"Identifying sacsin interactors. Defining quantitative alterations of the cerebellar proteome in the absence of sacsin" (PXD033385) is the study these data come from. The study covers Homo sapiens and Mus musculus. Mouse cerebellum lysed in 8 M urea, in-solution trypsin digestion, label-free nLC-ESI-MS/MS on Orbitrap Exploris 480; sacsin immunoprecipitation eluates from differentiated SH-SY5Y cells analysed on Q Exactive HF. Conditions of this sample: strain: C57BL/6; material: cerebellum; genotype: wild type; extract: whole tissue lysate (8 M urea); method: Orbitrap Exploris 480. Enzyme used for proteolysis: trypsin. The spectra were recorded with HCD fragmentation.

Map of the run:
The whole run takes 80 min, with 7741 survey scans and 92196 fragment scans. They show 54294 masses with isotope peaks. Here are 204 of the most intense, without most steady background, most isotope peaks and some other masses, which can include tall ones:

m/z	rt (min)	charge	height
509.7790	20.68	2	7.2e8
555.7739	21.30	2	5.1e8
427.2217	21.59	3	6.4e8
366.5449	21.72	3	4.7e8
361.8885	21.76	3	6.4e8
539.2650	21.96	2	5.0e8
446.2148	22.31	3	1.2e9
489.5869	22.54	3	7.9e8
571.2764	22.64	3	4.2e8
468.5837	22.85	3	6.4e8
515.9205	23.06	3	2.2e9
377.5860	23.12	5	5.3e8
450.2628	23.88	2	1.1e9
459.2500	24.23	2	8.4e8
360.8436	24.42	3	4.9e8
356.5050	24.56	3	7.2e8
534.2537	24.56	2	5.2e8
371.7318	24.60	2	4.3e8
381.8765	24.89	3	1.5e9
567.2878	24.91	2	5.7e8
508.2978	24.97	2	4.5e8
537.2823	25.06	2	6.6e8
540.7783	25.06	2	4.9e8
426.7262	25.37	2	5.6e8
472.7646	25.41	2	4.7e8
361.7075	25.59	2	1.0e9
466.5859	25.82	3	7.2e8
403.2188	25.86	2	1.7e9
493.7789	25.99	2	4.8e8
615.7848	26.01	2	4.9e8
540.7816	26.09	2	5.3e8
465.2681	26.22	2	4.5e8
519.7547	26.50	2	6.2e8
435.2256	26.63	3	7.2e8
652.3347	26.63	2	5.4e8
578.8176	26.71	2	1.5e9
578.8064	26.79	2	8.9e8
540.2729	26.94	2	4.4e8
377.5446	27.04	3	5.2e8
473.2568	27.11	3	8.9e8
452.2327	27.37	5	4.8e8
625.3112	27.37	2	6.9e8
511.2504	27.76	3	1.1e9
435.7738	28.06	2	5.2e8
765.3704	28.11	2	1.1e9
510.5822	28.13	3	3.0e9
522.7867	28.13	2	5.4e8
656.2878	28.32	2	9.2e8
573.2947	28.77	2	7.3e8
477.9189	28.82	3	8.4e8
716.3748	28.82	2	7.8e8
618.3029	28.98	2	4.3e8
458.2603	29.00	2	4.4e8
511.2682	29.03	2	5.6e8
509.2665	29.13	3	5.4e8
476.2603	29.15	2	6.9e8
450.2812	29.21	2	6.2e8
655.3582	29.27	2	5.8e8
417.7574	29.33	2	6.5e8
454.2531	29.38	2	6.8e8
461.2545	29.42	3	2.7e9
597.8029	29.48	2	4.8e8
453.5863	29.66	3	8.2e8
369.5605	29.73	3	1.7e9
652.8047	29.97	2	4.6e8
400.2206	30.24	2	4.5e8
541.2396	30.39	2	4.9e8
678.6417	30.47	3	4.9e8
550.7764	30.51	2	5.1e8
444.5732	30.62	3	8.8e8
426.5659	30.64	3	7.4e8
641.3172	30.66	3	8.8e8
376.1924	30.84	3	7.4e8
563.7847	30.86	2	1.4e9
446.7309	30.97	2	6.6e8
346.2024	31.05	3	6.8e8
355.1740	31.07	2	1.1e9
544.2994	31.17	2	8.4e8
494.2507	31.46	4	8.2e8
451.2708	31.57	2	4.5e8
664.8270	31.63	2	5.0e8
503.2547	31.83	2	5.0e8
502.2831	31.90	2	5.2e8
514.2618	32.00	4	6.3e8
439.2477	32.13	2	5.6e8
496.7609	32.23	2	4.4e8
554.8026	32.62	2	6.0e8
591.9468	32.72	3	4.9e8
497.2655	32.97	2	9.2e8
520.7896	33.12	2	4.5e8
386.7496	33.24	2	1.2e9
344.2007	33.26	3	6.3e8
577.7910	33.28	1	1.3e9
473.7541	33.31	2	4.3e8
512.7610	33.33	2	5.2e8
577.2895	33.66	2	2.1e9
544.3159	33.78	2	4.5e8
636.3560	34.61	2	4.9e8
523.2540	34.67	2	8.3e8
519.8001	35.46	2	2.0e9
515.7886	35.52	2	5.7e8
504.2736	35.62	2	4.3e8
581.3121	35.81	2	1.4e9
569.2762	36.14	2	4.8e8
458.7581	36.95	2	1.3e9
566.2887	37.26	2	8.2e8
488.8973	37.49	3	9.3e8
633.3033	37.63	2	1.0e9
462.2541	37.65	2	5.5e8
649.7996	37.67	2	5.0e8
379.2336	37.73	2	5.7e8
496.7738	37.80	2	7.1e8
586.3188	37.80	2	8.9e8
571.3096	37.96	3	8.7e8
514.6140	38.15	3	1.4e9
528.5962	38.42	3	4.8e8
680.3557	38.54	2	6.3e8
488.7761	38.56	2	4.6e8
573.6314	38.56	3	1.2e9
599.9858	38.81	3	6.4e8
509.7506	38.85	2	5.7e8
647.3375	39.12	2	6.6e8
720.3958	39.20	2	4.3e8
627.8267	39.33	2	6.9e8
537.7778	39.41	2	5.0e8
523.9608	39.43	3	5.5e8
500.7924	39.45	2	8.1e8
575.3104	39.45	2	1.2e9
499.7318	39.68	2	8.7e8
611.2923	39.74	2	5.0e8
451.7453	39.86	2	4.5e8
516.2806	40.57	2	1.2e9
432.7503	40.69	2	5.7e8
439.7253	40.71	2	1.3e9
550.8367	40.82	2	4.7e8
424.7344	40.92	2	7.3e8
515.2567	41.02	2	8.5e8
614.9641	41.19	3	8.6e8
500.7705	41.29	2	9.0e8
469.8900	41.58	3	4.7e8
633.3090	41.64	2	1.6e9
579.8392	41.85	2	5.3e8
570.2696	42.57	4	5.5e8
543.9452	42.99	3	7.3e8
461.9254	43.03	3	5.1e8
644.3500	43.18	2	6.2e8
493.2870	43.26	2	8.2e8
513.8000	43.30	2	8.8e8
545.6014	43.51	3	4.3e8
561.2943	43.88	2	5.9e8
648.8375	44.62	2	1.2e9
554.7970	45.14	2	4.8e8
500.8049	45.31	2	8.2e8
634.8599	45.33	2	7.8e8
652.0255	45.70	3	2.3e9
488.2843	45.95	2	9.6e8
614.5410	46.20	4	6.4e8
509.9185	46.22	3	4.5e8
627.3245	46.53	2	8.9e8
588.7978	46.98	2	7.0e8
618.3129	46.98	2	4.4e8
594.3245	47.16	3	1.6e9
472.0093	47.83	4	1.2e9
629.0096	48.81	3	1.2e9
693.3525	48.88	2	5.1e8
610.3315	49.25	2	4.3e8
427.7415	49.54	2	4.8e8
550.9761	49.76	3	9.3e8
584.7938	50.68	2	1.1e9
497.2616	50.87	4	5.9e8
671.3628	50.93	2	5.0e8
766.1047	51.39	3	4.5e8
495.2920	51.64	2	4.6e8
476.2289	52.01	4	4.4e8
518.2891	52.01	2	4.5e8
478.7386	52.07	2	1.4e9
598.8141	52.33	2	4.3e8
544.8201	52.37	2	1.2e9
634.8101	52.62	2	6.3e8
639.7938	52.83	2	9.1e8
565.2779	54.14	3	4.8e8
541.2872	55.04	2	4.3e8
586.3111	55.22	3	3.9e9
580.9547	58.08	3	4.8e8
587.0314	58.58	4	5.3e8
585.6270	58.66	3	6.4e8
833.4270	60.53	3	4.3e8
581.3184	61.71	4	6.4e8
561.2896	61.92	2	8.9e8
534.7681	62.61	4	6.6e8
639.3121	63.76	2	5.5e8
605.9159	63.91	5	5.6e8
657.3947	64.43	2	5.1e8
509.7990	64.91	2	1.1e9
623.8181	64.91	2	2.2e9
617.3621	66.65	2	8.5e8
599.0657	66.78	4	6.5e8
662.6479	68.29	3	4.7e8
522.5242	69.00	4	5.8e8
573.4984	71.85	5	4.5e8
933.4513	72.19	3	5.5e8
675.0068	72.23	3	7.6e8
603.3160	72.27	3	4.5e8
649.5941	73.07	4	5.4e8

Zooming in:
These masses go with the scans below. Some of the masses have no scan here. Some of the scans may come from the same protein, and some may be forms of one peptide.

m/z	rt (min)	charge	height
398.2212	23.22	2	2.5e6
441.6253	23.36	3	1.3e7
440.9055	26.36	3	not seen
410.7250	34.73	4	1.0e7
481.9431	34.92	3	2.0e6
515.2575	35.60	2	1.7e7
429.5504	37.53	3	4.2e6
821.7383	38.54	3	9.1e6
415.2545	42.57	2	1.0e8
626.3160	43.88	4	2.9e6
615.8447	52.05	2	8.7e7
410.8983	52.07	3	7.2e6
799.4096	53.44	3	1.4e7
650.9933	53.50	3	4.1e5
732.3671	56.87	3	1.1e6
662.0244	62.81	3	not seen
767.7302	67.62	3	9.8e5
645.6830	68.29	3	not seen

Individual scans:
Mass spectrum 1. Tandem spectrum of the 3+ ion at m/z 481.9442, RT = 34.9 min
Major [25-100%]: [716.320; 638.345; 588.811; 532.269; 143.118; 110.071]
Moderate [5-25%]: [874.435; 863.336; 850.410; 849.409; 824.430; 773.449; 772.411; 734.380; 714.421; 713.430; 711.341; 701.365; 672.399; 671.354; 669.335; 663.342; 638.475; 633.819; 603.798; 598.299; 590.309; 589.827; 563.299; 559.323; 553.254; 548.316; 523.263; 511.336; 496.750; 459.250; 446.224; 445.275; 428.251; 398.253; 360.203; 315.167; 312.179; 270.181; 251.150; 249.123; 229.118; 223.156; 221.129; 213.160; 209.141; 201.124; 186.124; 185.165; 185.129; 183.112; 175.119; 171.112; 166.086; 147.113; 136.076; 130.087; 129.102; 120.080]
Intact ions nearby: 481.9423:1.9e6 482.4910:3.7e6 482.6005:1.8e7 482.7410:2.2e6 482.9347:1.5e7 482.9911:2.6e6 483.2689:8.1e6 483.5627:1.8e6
Matched peaks:
  147.11 y1 +K
  445.28 y4 +QGL
  559.32 y5 +N
  672.40 y6 +L
  773.45 y7 +T
  398.25 b3 +QRI
  511.34 b4 +L
  671.35 b5 +C(cam)
  772.41 b6 +T
  129.10 y1-H2O
  130.09 y1-NH3
  428.25 y4-NH3
Peptide: QRILC(cam)TLNQGLK [high]

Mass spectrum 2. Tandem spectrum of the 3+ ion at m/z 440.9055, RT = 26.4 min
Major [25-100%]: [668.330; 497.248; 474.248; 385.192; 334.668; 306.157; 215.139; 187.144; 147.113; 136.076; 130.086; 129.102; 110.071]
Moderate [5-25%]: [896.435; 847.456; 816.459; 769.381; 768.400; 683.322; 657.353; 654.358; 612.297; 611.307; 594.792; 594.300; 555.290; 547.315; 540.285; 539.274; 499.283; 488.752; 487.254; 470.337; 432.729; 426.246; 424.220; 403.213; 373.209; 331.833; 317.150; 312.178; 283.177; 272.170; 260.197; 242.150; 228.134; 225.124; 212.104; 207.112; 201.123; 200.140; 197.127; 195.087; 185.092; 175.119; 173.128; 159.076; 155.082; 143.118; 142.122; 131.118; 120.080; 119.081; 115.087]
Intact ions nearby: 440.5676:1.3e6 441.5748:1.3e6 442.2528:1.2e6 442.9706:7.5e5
Matched peaks:
  175.12 y1 +R
  683.32 y6
  896.44 y9 +GGV
  497.25 y10 2+ +P
  331.83 y10 3+
  215.14 b2 +TI
  197.13 b2-H2O
  187.14 a2
  110.07 imm H
Peptide: TILPGGVADQHGR [moderate]

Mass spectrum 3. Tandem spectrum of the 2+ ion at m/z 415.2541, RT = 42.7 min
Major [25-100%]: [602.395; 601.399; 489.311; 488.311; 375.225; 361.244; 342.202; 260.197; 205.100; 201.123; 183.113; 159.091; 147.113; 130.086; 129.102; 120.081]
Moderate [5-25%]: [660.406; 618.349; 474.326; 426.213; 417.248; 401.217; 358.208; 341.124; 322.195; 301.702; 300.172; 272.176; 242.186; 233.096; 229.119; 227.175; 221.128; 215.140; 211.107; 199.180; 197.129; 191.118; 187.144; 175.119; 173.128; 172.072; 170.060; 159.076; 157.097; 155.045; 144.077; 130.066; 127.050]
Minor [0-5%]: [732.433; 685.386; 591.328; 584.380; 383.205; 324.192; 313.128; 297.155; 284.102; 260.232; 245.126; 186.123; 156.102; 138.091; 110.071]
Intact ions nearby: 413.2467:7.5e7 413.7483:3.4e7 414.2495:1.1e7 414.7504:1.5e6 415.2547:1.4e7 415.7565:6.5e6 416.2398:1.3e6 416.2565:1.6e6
Matched peaks: -
Peptide: unassigned

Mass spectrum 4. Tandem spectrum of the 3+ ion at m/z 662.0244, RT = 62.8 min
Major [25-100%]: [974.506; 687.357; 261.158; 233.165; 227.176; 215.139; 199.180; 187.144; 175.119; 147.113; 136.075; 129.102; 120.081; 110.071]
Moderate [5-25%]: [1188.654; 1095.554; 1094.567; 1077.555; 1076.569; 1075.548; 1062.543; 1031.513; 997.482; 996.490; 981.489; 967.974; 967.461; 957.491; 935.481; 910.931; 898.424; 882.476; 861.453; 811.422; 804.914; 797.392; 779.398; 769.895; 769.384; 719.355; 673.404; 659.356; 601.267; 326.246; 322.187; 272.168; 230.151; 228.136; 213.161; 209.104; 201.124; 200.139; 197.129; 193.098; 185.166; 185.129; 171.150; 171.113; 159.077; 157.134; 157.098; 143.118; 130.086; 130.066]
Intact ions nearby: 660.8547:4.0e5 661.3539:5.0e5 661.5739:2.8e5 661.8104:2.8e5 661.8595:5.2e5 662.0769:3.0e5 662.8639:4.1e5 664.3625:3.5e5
Matched peaks:
  147.11 y1 +K
  974.51 y8
  1075.55 y9 +T
  1188.65 y10 +L
  659.36 y11 2+ +E
  769.38 y13 2+ +GY
  261.16 b2 +LF
  804.91 b14 2+
  861.45 b15 2+ +I
  129.10 y1-H2O
  130.09 y1-NH3
  957.49 y8-NH3
  233.17 a2
  120.08 imm F
  136.08 imm Y
Peptide: LFLAGYELTPTMRDINK with an M+2 precursor [high]

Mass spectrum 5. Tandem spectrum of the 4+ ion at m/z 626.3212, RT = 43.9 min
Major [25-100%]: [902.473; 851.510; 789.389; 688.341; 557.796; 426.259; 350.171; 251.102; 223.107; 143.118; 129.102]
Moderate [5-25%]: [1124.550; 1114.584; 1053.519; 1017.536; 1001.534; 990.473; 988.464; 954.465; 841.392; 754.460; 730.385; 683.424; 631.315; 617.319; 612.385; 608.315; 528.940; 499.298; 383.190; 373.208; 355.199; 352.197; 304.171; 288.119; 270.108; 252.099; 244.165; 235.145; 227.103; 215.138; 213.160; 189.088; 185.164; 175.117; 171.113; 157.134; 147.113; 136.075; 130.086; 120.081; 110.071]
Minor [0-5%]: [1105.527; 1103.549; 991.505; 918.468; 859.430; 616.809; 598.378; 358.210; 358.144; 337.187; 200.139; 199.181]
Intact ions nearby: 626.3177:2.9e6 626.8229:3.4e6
Matched peaks:
  147.11 y1 +K
  1017.54 y9
  1114.58 y10 +P
  557.80 y10 2+
  528.94 y14 3+
  171.11 b2 +GI
  383.19 b4 +DP
  918.47 b9
  129.10 y1-H2O
  130.09 y1-NH3
  902.47 y8-H2O
  143.12 a2
  355.20 a4
  358.14 internal PEM
  110.07 imm H
Peptide: GIDPPHSLTPEMIPPSDRSSLQK [high]

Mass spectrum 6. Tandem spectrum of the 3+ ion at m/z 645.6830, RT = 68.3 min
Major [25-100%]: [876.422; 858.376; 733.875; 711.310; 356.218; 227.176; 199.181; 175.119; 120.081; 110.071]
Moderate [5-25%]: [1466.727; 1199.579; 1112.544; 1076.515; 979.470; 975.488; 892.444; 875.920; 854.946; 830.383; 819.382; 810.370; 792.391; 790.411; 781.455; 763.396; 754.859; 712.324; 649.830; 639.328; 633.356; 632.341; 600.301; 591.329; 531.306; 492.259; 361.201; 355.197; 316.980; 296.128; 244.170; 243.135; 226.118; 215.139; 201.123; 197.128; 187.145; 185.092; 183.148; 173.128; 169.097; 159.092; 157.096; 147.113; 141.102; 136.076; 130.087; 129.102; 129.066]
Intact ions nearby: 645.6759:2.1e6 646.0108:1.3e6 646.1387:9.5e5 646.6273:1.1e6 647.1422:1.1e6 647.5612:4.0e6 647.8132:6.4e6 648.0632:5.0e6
Matched peaks:
  175.12 y1 +R
  876.42 y7
  975.49 y8 +V
  1112.54 y9 +H
  1199.58 y10 +S
  600.30 y10 2+
  649.83 y11 2+ +V
  1466.73 y13 +PA
  733.88 y13 2+
  790.41 y14 2+ +I
  854.95 y15 2+ +E
  227.18 b2 +LL
  356.22 b3 +E
  199.18 a2
  141.10 internal PA-CO
  169.10 internal PA
  215.14 internal LE-CO
  243.14 internal LE
  355.20 internal PAVS
  492.26 internal PAVSH
  591.33 internal PAVSHV
  110.07 imm H
Peptide: LLEIPAVSHVC(cam)ADLLER [very high]
Likely co-fragmented peptide: YRDFEFPSEMTGIWR, charge 3, m/z 645.30; its peaks: y2 361.20, y4 531.31, b5 711.31, y6 763.40, b6 858.38, y8 979.47, y9 1076.52

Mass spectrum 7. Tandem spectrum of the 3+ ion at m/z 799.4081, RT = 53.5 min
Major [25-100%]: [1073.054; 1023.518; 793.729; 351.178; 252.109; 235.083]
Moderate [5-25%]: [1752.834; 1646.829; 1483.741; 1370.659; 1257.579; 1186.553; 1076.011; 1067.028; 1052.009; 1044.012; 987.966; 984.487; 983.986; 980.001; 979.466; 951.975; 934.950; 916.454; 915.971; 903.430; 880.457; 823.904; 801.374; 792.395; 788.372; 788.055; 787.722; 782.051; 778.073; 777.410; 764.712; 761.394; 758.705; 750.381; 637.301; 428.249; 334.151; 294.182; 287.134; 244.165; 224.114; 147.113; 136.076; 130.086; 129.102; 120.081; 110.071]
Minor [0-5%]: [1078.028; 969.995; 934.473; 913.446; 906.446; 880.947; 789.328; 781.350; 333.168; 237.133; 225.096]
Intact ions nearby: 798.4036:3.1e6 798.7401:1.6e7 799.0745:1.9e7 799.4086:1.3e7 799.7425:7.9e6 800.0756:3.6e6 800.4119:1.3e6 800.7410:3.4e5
Matched peaks:
  147.11 y1 +K
  294.18 y2 +F
  801.37 y6
  1186.55 y9 +NRD
  1257.58 y10 +A
  1370.66 y11 +L
  1483.74 y12 +L
  1646.83 y13 +Y
  823.90 y13 2+
  880.46 y14 2+ +I
  915.97 y15 2+ +A
  980.00 y16 2+ +Q
  1023.52 y17 2+ +S
  1073.05 y18 2+ +V
  252.11 b2 +NH
  351.18 b3 +V
  637.30 b6 +SQA
  750.38 b7 +I
  913.45 b8 +Y
  906.45 b16 2+
  1052.01 b18 2+ +YQ
  129.10 y1-H2O
  130.09 y1-NH3
  235.08 b2-NH3
  333.17 b3-H2O
  334.15 b3-NH3
  979.47 b17-NH3 2+
  224.11 a2
  793.73 precursor-NH3 3+
  237.13 internal HV
  287.13 internal SQA
  110.07 imm H
  120.08 imm F
  136.08 imm Y
Peptide: NHVSQAIYLLANRDESYQFK [high]

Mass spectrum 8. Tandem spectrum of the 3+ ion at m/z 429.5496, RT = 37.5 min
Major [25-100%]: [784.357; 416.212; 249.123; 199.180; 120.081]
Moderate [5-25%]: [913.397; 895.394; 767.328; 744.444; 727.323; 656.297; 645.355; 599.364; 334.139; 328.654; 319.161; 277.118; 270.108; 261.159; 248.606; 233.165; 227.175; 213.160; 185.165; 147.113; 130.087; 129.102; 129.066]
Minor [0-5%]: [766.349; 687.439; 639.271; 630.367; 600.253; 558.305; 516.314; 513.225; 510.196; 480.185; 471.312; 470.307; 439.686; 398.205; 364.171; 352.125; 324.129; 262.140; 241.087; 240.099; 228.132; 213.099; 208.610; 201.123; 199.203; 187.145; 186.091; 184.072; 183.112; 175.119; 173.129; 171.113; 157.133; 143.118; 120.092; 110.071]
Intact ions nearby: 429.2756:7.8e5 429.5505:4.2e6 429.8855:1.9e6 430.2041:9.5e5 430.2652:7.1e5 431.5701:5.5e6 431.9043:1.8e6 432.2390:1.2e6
Matched peaks:
  147.11 y1 +K
  262.14 y2 +D
  319.16 y3 +G
  416.21 y4 +P
  208.61 y4 2+
  656.30 y7 +GS(-h2o)N
  328.65 y7 2+
  364.17 y8 2+ +A
  784.36 y9 +G
  913.40 y10 +E
  227.18 b2 +LL
  129.10 y1-H2O
  130.09 y1-NH3
  398.21 y4-H2O
  513.23 y5-NH3
  639.27 y7-NH3
  766.35 y9-H2O
  767.33 y9-NH3
  895.39 y10-H2O
  199.18 a2
  129.07 internal GA
  184.07 internal S(-h2o)N
  233.17 internal LF-CO
  249.12 internal FE-CO
  261.16 internal LF
  270.11 internal PGD
  277.12 internal FE
  334.14 internal FEG
  120.08 imm F
Peptide: LLFEGAGS(-h2o)NPGDK [high]

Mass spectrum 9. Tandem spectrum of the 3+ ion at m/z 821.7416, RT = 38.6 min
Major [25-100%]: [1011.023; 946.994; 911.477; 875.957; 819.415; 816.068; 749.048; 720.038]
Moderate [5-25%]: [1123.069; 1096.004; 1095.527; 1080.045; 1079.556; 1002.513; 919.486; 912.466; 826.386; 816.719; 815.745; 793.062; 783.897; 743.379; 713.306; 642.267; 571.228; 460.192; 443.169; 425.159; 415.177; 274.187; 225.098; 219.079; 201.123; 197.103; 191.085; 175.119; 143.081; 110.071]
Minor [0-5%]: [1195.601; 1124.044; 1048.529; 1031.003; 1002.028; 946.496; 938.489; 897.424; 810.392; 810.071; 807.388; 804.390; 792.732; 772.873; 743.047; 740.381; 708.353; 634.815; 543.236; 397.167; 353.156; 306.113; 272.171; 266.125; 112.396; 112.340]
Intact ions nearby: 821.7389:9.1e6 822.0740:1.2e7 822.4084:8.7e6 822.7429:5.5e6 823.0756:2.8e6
Matched peaks:
  175.12 y1 +R
  274.19 y2 +V
  919.49 y9
  1048.53 y10 +E
  1195.60 y11 +F
  740.38 y13 2+ +QR
  783.90 y14 2+ +S
  819.42 y15 2+ +A
  875.96 y16 2+ +I
  911.48 y17 2+ +A
  946.99 y18 2+ +A
  1011.02 y19 2+ +Q
  1079.56 y20 2+ +H
  720.04 y20 3+
  1123.07 y21 2+ +S
  749.05 y21 3+
  792.73 y22 3+ +M
  219.08 b2 +SM
  306.11 b3 +S
  443.17 b4 +H
  571.23 b5 +Q
  642.27 b6 +A
  713.31 b7 +A
  826.39 b8 +I
  897.42 b9 +A
  634.82 b12 2+ +SQR
  708.35 b13 2+ +F
  772.87 b14 2+ +E
  1031.00 b20 2+
  1095.53 b21 2+ +E
  938.49 y18-NH3 2+
  1002.03 y19-H2O 2+
  1002.51 y19-NH3 2+
  425.16 b4-H2O
  191.09 a2
  415.18 a4
  543.24 a5
  815.75 precursor-H2O 3+
  816.07 precursor-NH3 3+
  143.08 internal AA
  197.10 internal SH-CO
  201.12 internal SL
  225.10 internal SH
  266.13 internal HQ
  353.16 internal SHQ
  110.07 imm H
  793.06 y22 3+ 13C
Peptide: SMSHQAAIASQRFEGTTSLGEVR [very high]

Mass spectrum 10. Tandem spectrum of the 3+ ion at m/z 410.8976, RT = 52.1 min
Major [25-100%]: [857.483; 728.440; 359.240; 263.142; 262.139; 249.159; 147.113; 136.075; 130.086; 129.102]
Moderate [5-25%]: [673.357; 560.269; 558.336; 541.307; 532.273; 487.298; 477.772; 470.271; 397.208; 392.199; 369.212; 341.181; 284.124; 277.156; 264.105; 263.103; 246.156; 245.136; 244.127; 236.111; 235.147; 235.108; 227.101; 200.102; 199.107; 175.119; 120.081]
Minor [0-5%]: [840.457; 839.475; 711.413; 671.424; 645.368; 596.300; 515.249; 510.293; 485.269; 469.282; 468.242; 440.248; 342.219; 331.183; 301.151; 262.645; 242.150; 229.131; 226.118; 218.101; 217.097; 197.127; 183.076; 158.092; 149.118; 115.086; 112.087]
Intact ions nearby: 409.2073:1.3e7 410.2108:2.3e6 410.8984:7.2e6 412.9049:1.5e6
Matched peaks:
  175.12 y1 +R
  246.16 y2 +A
  359.24 y3 +L
  487.30 y4 +Q
  558.34 y5 +A
  671.42 y6 +L
  728.44 y7 +G
  857.48 y8 +E
  477.77 y9 2+ +P
  277.16 b2 +LY
  560.27 b5 +PEG
  673.36 b6 +L
  158.09 y1-NH3
  229.13 y2-NH3
  470.27 y4-NH3
  541.31 y5-NH3
  711.41 y7-NH3
  839.48 y8-H2O
  840.46 y8-NH3
  249.16 a2
  532.27 a5
  242.15 internal GLA
  284.12 internal PEG
  397.21 internal PEGL
  468.24 internal PEGLA
  596.30 internal PEGLAQ
  112.09 imm R-NH3
  136.08 imm Y
Peptide: LYPEGLAQLAR [very high]

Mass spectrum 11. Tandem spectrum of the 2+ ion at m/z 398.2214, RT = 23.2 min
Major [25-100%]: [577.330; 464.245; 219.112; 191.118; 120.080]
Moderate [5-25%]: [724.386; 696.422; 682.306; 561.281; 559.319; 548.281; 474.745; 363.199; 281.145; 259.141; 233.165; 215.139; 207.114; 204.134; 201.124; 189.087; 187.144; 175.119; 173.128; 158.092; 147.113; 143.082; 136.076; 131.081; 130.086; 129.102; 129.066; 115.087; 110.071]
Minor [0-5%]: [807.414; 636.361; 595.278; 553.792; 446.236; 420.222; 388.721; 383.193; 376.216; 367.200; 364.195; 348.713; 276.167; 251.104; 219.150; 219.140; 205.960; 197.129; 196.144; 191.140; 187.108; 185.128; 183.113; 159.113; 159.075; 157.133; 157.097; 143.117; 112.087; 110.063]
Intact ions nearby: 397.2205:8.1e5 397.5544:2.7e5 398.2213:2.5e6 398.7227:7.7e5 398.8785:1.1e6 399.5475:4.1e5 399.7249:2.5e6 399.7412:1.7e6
Matched peaks:
  175.12 y1 +R
  276.17 y2 +T
  363.20 y3 +S
  464.25 y4 +T
  577.33 y5 +I
  219.11 b2 +AF
  158.09 y1-NH3
  259.14 y2-NH3
  446.24 y4-H2O
  559.32 y5-H2O
  191.12 a2
  187.14 internal IT-CO
  189.09 internal TS
  197.13 internal IT-H2O
  215.14 internal IT
  112.09 imm R-NH3
  120.08 imm F
Peptide: AFITSTR [very high]

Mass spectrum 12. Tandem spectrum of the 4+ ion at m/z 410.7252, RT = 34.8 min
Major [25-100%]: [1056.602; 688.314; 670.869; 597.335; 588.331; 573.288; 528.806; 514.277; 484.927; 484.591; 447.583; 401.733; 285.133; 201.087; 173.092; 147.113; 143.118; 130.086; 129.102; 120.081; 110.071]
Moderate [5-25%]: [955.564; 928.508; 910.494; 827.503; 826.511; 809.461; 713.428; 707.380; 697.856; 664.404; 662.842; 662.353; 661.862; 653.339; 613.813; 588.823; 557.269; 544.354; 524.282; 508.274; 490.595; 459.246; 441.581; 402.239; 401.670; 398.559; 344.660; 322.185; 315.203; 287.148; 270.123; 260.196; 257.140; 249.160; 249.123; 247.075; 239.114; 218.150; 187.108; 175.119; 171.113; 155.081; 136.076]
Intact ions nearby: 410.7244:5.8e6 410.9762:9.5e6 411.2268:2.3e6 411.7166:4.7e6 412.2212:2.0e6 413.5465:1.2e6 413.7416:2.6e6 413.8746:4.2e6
Matched peaks:
  147.11 y1 +K
  218.15 y2 +A
  315.20 y3 +P
  713.43 y6 +ERL
  826.51 y7 +L
  955.56 y8 +E
  1056.60 y9 +T
  528.81 y9 2+
  597.34 y10 2+ +H
  398.56 y10 3+
  670.87 y11 2+ +F
  447.58 y11 3+
  490.60 y12 3+ +E
  514.28 y13 3+ +A
  171.11 b2 +VA
  129.10 y1-H2O
  130.09 y1-NH3
  588.33 y10-H2O 2+
  588.82 y10-NH3 2+
  661.86 y11-H2O 2+
  662.35 y11-NH3 2+
  143.12 a2
  173.09 internal AE-CO
  201.09 internal AE
  239.11 internal HT
  257.14 internal FH-CO
  285.13 internal FH
  110.07 imm H
  120.08 imm F
Peptide: VAEFHTELERLPAK [very high]

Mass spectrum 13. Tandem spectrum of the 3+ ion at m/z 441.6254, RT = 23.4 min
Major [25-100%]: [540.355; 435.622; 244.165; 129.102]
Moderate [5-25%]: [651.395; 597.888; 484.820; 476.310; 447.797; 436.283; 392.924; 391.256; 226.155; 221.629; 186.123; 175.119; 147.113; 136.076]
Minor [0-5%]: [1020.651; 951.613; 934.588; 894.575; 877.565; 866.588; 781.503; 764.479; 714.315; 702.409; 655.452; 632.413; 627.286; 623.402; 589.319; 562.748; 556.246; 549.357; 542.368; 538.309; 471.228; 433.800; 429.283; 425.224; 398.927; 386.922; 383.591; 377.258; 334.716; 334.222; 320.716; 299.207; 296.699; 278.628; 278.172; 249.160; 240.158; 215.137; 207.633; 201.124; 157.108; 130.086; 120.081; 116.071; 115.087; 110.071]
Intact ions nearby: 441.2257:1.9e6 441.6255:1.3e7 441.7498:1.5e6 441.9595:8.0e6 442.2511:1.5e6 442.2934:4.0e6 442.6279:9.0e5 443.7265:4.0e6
Matched peaks:
  147.11 y1 +K
  244.17 y2 +P
  429.28 y4 +GK
  542.37 y5 +L
  655.45 y6 +L
  157.11 b2 2+ +RR
  221.63 b3 2+ +E
  278.17 b4 2+ +L
  334.72 b5 2+ +I
  781.50 b6 +L
  391.26 b6 2+
  894.58 b7 +L
  447.80 b7 2+
  951.61 b8 +G
  476.31 b8 2+
  540.36 b9 2+ +K
  129.10 y1-H2O
  130.09 y1-NH3
  226.16 y2-H2O
  425.22 b3-NH3
  538.31 b4-NH3
  651.40 b5-NH3
  764.48 b6-NH3
  877.57 b7-NH3
  934.59 b8-NH3
  866.59 a7
  435.62 precursor-H2O 3+
  186.12 internal GK
  299.21 internal LGK
Peptide: RRELILLGKPK [very high]

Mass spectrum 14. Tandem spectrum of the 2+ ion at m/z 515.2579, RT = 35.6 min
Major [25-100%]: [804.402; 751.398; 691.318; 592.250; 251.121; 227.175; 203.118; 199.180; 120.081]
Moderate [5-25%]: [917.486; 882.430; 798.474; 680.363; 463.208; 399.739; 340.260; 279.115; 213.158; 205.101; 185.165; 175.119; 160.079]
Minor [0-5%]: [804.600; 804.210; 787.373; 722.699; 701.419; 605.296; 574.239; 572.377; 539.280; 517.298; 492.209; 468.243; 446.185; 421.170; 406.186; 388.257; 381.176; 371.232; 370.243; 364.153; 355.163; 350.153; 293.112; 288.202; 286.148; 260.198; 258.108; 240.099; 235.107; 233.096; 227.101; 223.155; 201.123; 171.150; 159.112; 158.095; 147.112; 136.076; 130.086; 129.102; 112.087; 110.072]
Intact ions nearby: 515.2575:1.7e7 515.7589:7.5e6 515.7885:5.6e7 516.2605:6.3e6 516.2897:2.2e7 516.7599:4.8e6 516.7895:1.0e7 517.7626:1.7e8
Matched peaks:
  147.11 y1 +K
  260.20 y2 +I
  388.26 y3 +Q
  517.30 y4 +E
  680.36 y5 +Y
  751.40 y6 +A
  882.43 y7 +M
  279.12 b2 +FM
  350.15 b3 +A
  129.10 y1-H2O
  130.09 y1-NH3
  370.24 y3-H2O
  371.23 y3-NH3
  251.12 a2
  364.15 internal AYE
  421.17 internal YEQ
  492.21 internal AYEQ
  120.08 imm F
  136.08 imm Y
Peptide: FMAYEQIK [very high]

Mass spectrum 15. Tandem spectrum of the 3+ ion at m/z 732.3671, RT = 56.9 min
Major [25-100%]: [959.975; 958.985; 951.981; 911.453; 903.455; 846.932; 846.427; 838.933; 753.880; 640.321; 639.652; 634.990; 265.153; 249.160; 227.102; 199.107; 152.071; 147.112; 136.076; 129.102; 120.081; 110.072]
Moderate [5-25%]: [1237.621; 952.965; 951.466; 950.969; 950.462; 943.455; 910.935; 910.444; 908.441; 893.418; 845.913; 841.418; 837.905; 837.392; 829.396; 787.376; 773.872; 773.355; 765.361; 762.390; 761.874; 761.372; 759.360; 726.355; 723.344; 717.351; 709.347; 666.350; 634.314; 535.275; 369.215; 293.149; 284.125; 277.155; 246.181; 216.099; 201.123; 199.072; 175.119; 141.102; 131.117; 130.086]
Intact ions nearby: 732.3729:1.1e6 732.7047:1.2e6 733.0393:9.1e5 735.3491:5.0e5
Matched peaks:
  147.11 y1 +K
  246.18 y2 +V
  666.35 y5 +YEQ
  753.88 y13 2+
  838.93 y15 2+ +GL
  903.46 y16 2+ +E
  959.98 y17 2+ +P(ox)
  640.32 y17 3+
  277.16 b2 +LY
  911.45 b16 2+
  129.10 y1-H2O
  130.09 y1-NH3
  709.35 y12-H2O 2+
  950.97 y17-H2O 2+
  951.47 y17-NH3 2+
  837.91 b15-H2O 2+
  249.16 a2
  726.36 precursor-H2O 3+
  136.08 imm Y
Peptide: LYP(ox)EGLAQLARADDYEQVK [low]

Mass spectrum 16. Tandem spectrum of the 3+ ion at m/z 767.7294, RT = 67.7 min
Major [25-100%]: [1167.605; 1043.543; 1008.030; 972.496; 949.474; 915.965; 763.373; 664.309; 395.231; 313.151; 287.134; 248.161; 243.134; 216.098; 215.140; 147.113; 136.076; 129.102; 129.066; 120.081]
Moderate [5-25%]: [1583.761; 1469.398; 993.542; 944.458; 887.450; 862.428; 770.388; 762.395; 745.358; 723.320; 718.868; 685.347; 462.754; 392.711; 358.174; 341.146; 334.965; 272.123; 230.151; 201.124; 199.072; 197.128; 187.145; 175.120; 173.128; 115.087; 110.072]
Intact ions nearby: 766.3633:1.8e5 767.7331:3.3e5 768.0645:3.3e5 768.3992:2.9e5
Matched peaks:
  147.11 y1 +K
  248.16 y2 +T
  395.23 y3 +F
  1167.61 y9
  770.39 y12 2+ +QML
  887.45 y14 2+ +FS
  915.97 y15 2+ +G
  972.50 y16 2+ +L
  1008.03 y17 2+ +A
  1043.54 y18 2+ +A
  216.10 b2 +TN
  287.13 b3 +A
  358.17 b4 +A
  129.10 y1-H2O
  230.15 y2-H2O
  199.07 b2-NH3
  341.15 b4-NH3
  745.36 b8-NH3
  685.35 b13-H2O 2+
  120.08 imm F
  136.08 imm Y
Peptide: TNAALGFSQMLPRDQYLFTK [very high]

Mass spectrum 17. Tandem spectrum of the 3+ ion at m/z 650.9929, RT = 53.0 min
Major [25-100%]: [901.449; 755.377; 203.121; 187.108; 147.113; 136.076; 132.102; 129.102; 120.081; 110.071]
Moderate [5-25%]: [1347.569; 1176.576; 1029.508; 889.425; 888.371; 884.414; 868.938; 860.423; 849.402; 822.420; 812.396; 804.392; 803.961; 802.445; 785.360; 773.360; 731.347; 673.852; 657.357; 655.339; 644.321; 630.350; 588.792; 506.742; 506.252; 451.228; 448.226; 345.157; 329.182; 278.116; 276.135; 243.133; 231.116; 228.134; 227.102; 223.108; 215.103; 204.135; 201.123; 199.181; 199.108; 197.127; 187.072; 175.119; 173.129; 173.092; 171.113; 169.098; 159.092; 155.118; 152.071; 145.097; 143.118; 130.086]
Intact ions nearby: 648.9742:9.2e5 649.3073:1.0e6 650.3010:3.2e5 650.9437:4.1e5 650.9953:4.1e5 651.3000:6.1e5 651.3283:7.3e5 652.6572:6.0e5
Matched peaks:
  147.11 y1 +K
  204.14 y2 +G
  804.39 y8
  901.45 y9 +P
  451.23 y9 2+
  1029.51 y10 +Q
  1176.58 y11 +F
  588.79 y11 2+
  755.38 y14 2+ +YGL
  812.40 y15 2+ +N
  868.94 y16 2+ +L
  215.10 b2 +DV
  129.10 y1-H2O
  130.09 y1-NH3
  506.25 y10-H2O 2+
  506.74 y10-NH3 2+
  860.42 y16-NH3 2+
  187.11 a2
  143.12 internal GL-CO
  169.10 internal PA
  171.11 internal GL
  228.13 internal LN
  276.14 internal FQ
  278.12 internal NY
  120.08 imm F
  136.08 imm Y
Peptide: DVLNYGLFQPASNGRDGK [very high]

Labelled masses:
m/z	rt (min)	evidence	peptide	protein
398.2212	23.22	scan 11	AFITSTR	Stx6
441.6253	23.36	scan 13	RRELILLGKPK	Tfam
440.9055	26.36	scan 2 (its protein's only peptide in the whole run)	TILPGGVADQHGR (uncertain)	Mpdz, if the peptide is right (rests on one peptide)
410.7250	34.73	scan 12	VAEFHTELERLPAK	Psmd8
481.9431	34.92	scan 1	QRILC(cam)TLNQGLK	Shank2
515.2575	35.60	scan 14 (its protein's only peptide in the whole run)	FMAYEQIK	SLC25A25 (or a close relative) (rests on one peptide)
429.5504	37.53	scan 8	LLFEGAGS(-h2o)NPGDK	Atp6v0d1
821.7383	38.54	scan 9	SMSHQAAIASQRFEGTTSLGEVR	Vps26b
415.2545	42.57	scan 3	unassigned	-
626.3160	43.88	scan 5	GIDPPHSLTPEMIPPSDRSSLQK	Eps15
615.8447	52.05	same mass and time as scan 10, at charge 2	LYPEGLAQLAR	Atp6v0d1
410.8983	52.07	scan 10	LYPEGLAQLAR	Atp6v0d1
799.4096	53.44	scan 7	NHVSQAIYLLANRDESYQFK	Rogdi
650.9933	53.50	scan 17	DVLNYGLFQPASNGRDGK	Shank2
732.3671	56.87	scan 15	LYP(ox)EGLAQLARADDYEQVK (uncertain)	Atp6v0d1, if the peptide is right
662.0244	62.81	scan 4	LFLAGYELTPTMRDINK with an M+2 precursor	Vps26b
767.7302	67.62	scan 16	TNAALGFSQMLPRDQYLFTK	Spg7
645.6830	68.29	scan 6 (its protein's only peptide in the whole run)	LLEIPAVSHVC(cam)ADLLER	Zbtb7a (rests on one peptide)

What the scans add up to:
- Scans 1 and 17: 2 peptides of SH3 and multiple ankyrin repeat domains 2 (Shank2, D3Z5K8). These scans cover residues 85-114 of its 1841 residues.
- Scans 4 and 9: 2 peptides of Vacuolar protein sorting-associated protein 26B (Vps26b, Q8C0E2). These scans cover residues 248-264 and 302-324 of its 336 residues.
- Scans 8 and 10: 2 peptides of V-type proton ATPase subunit d 1 (Atp6v0d1, P51863). These scans cover residues 247-257 and 276-288 of its 351 residues. Scan 15 may belong here too.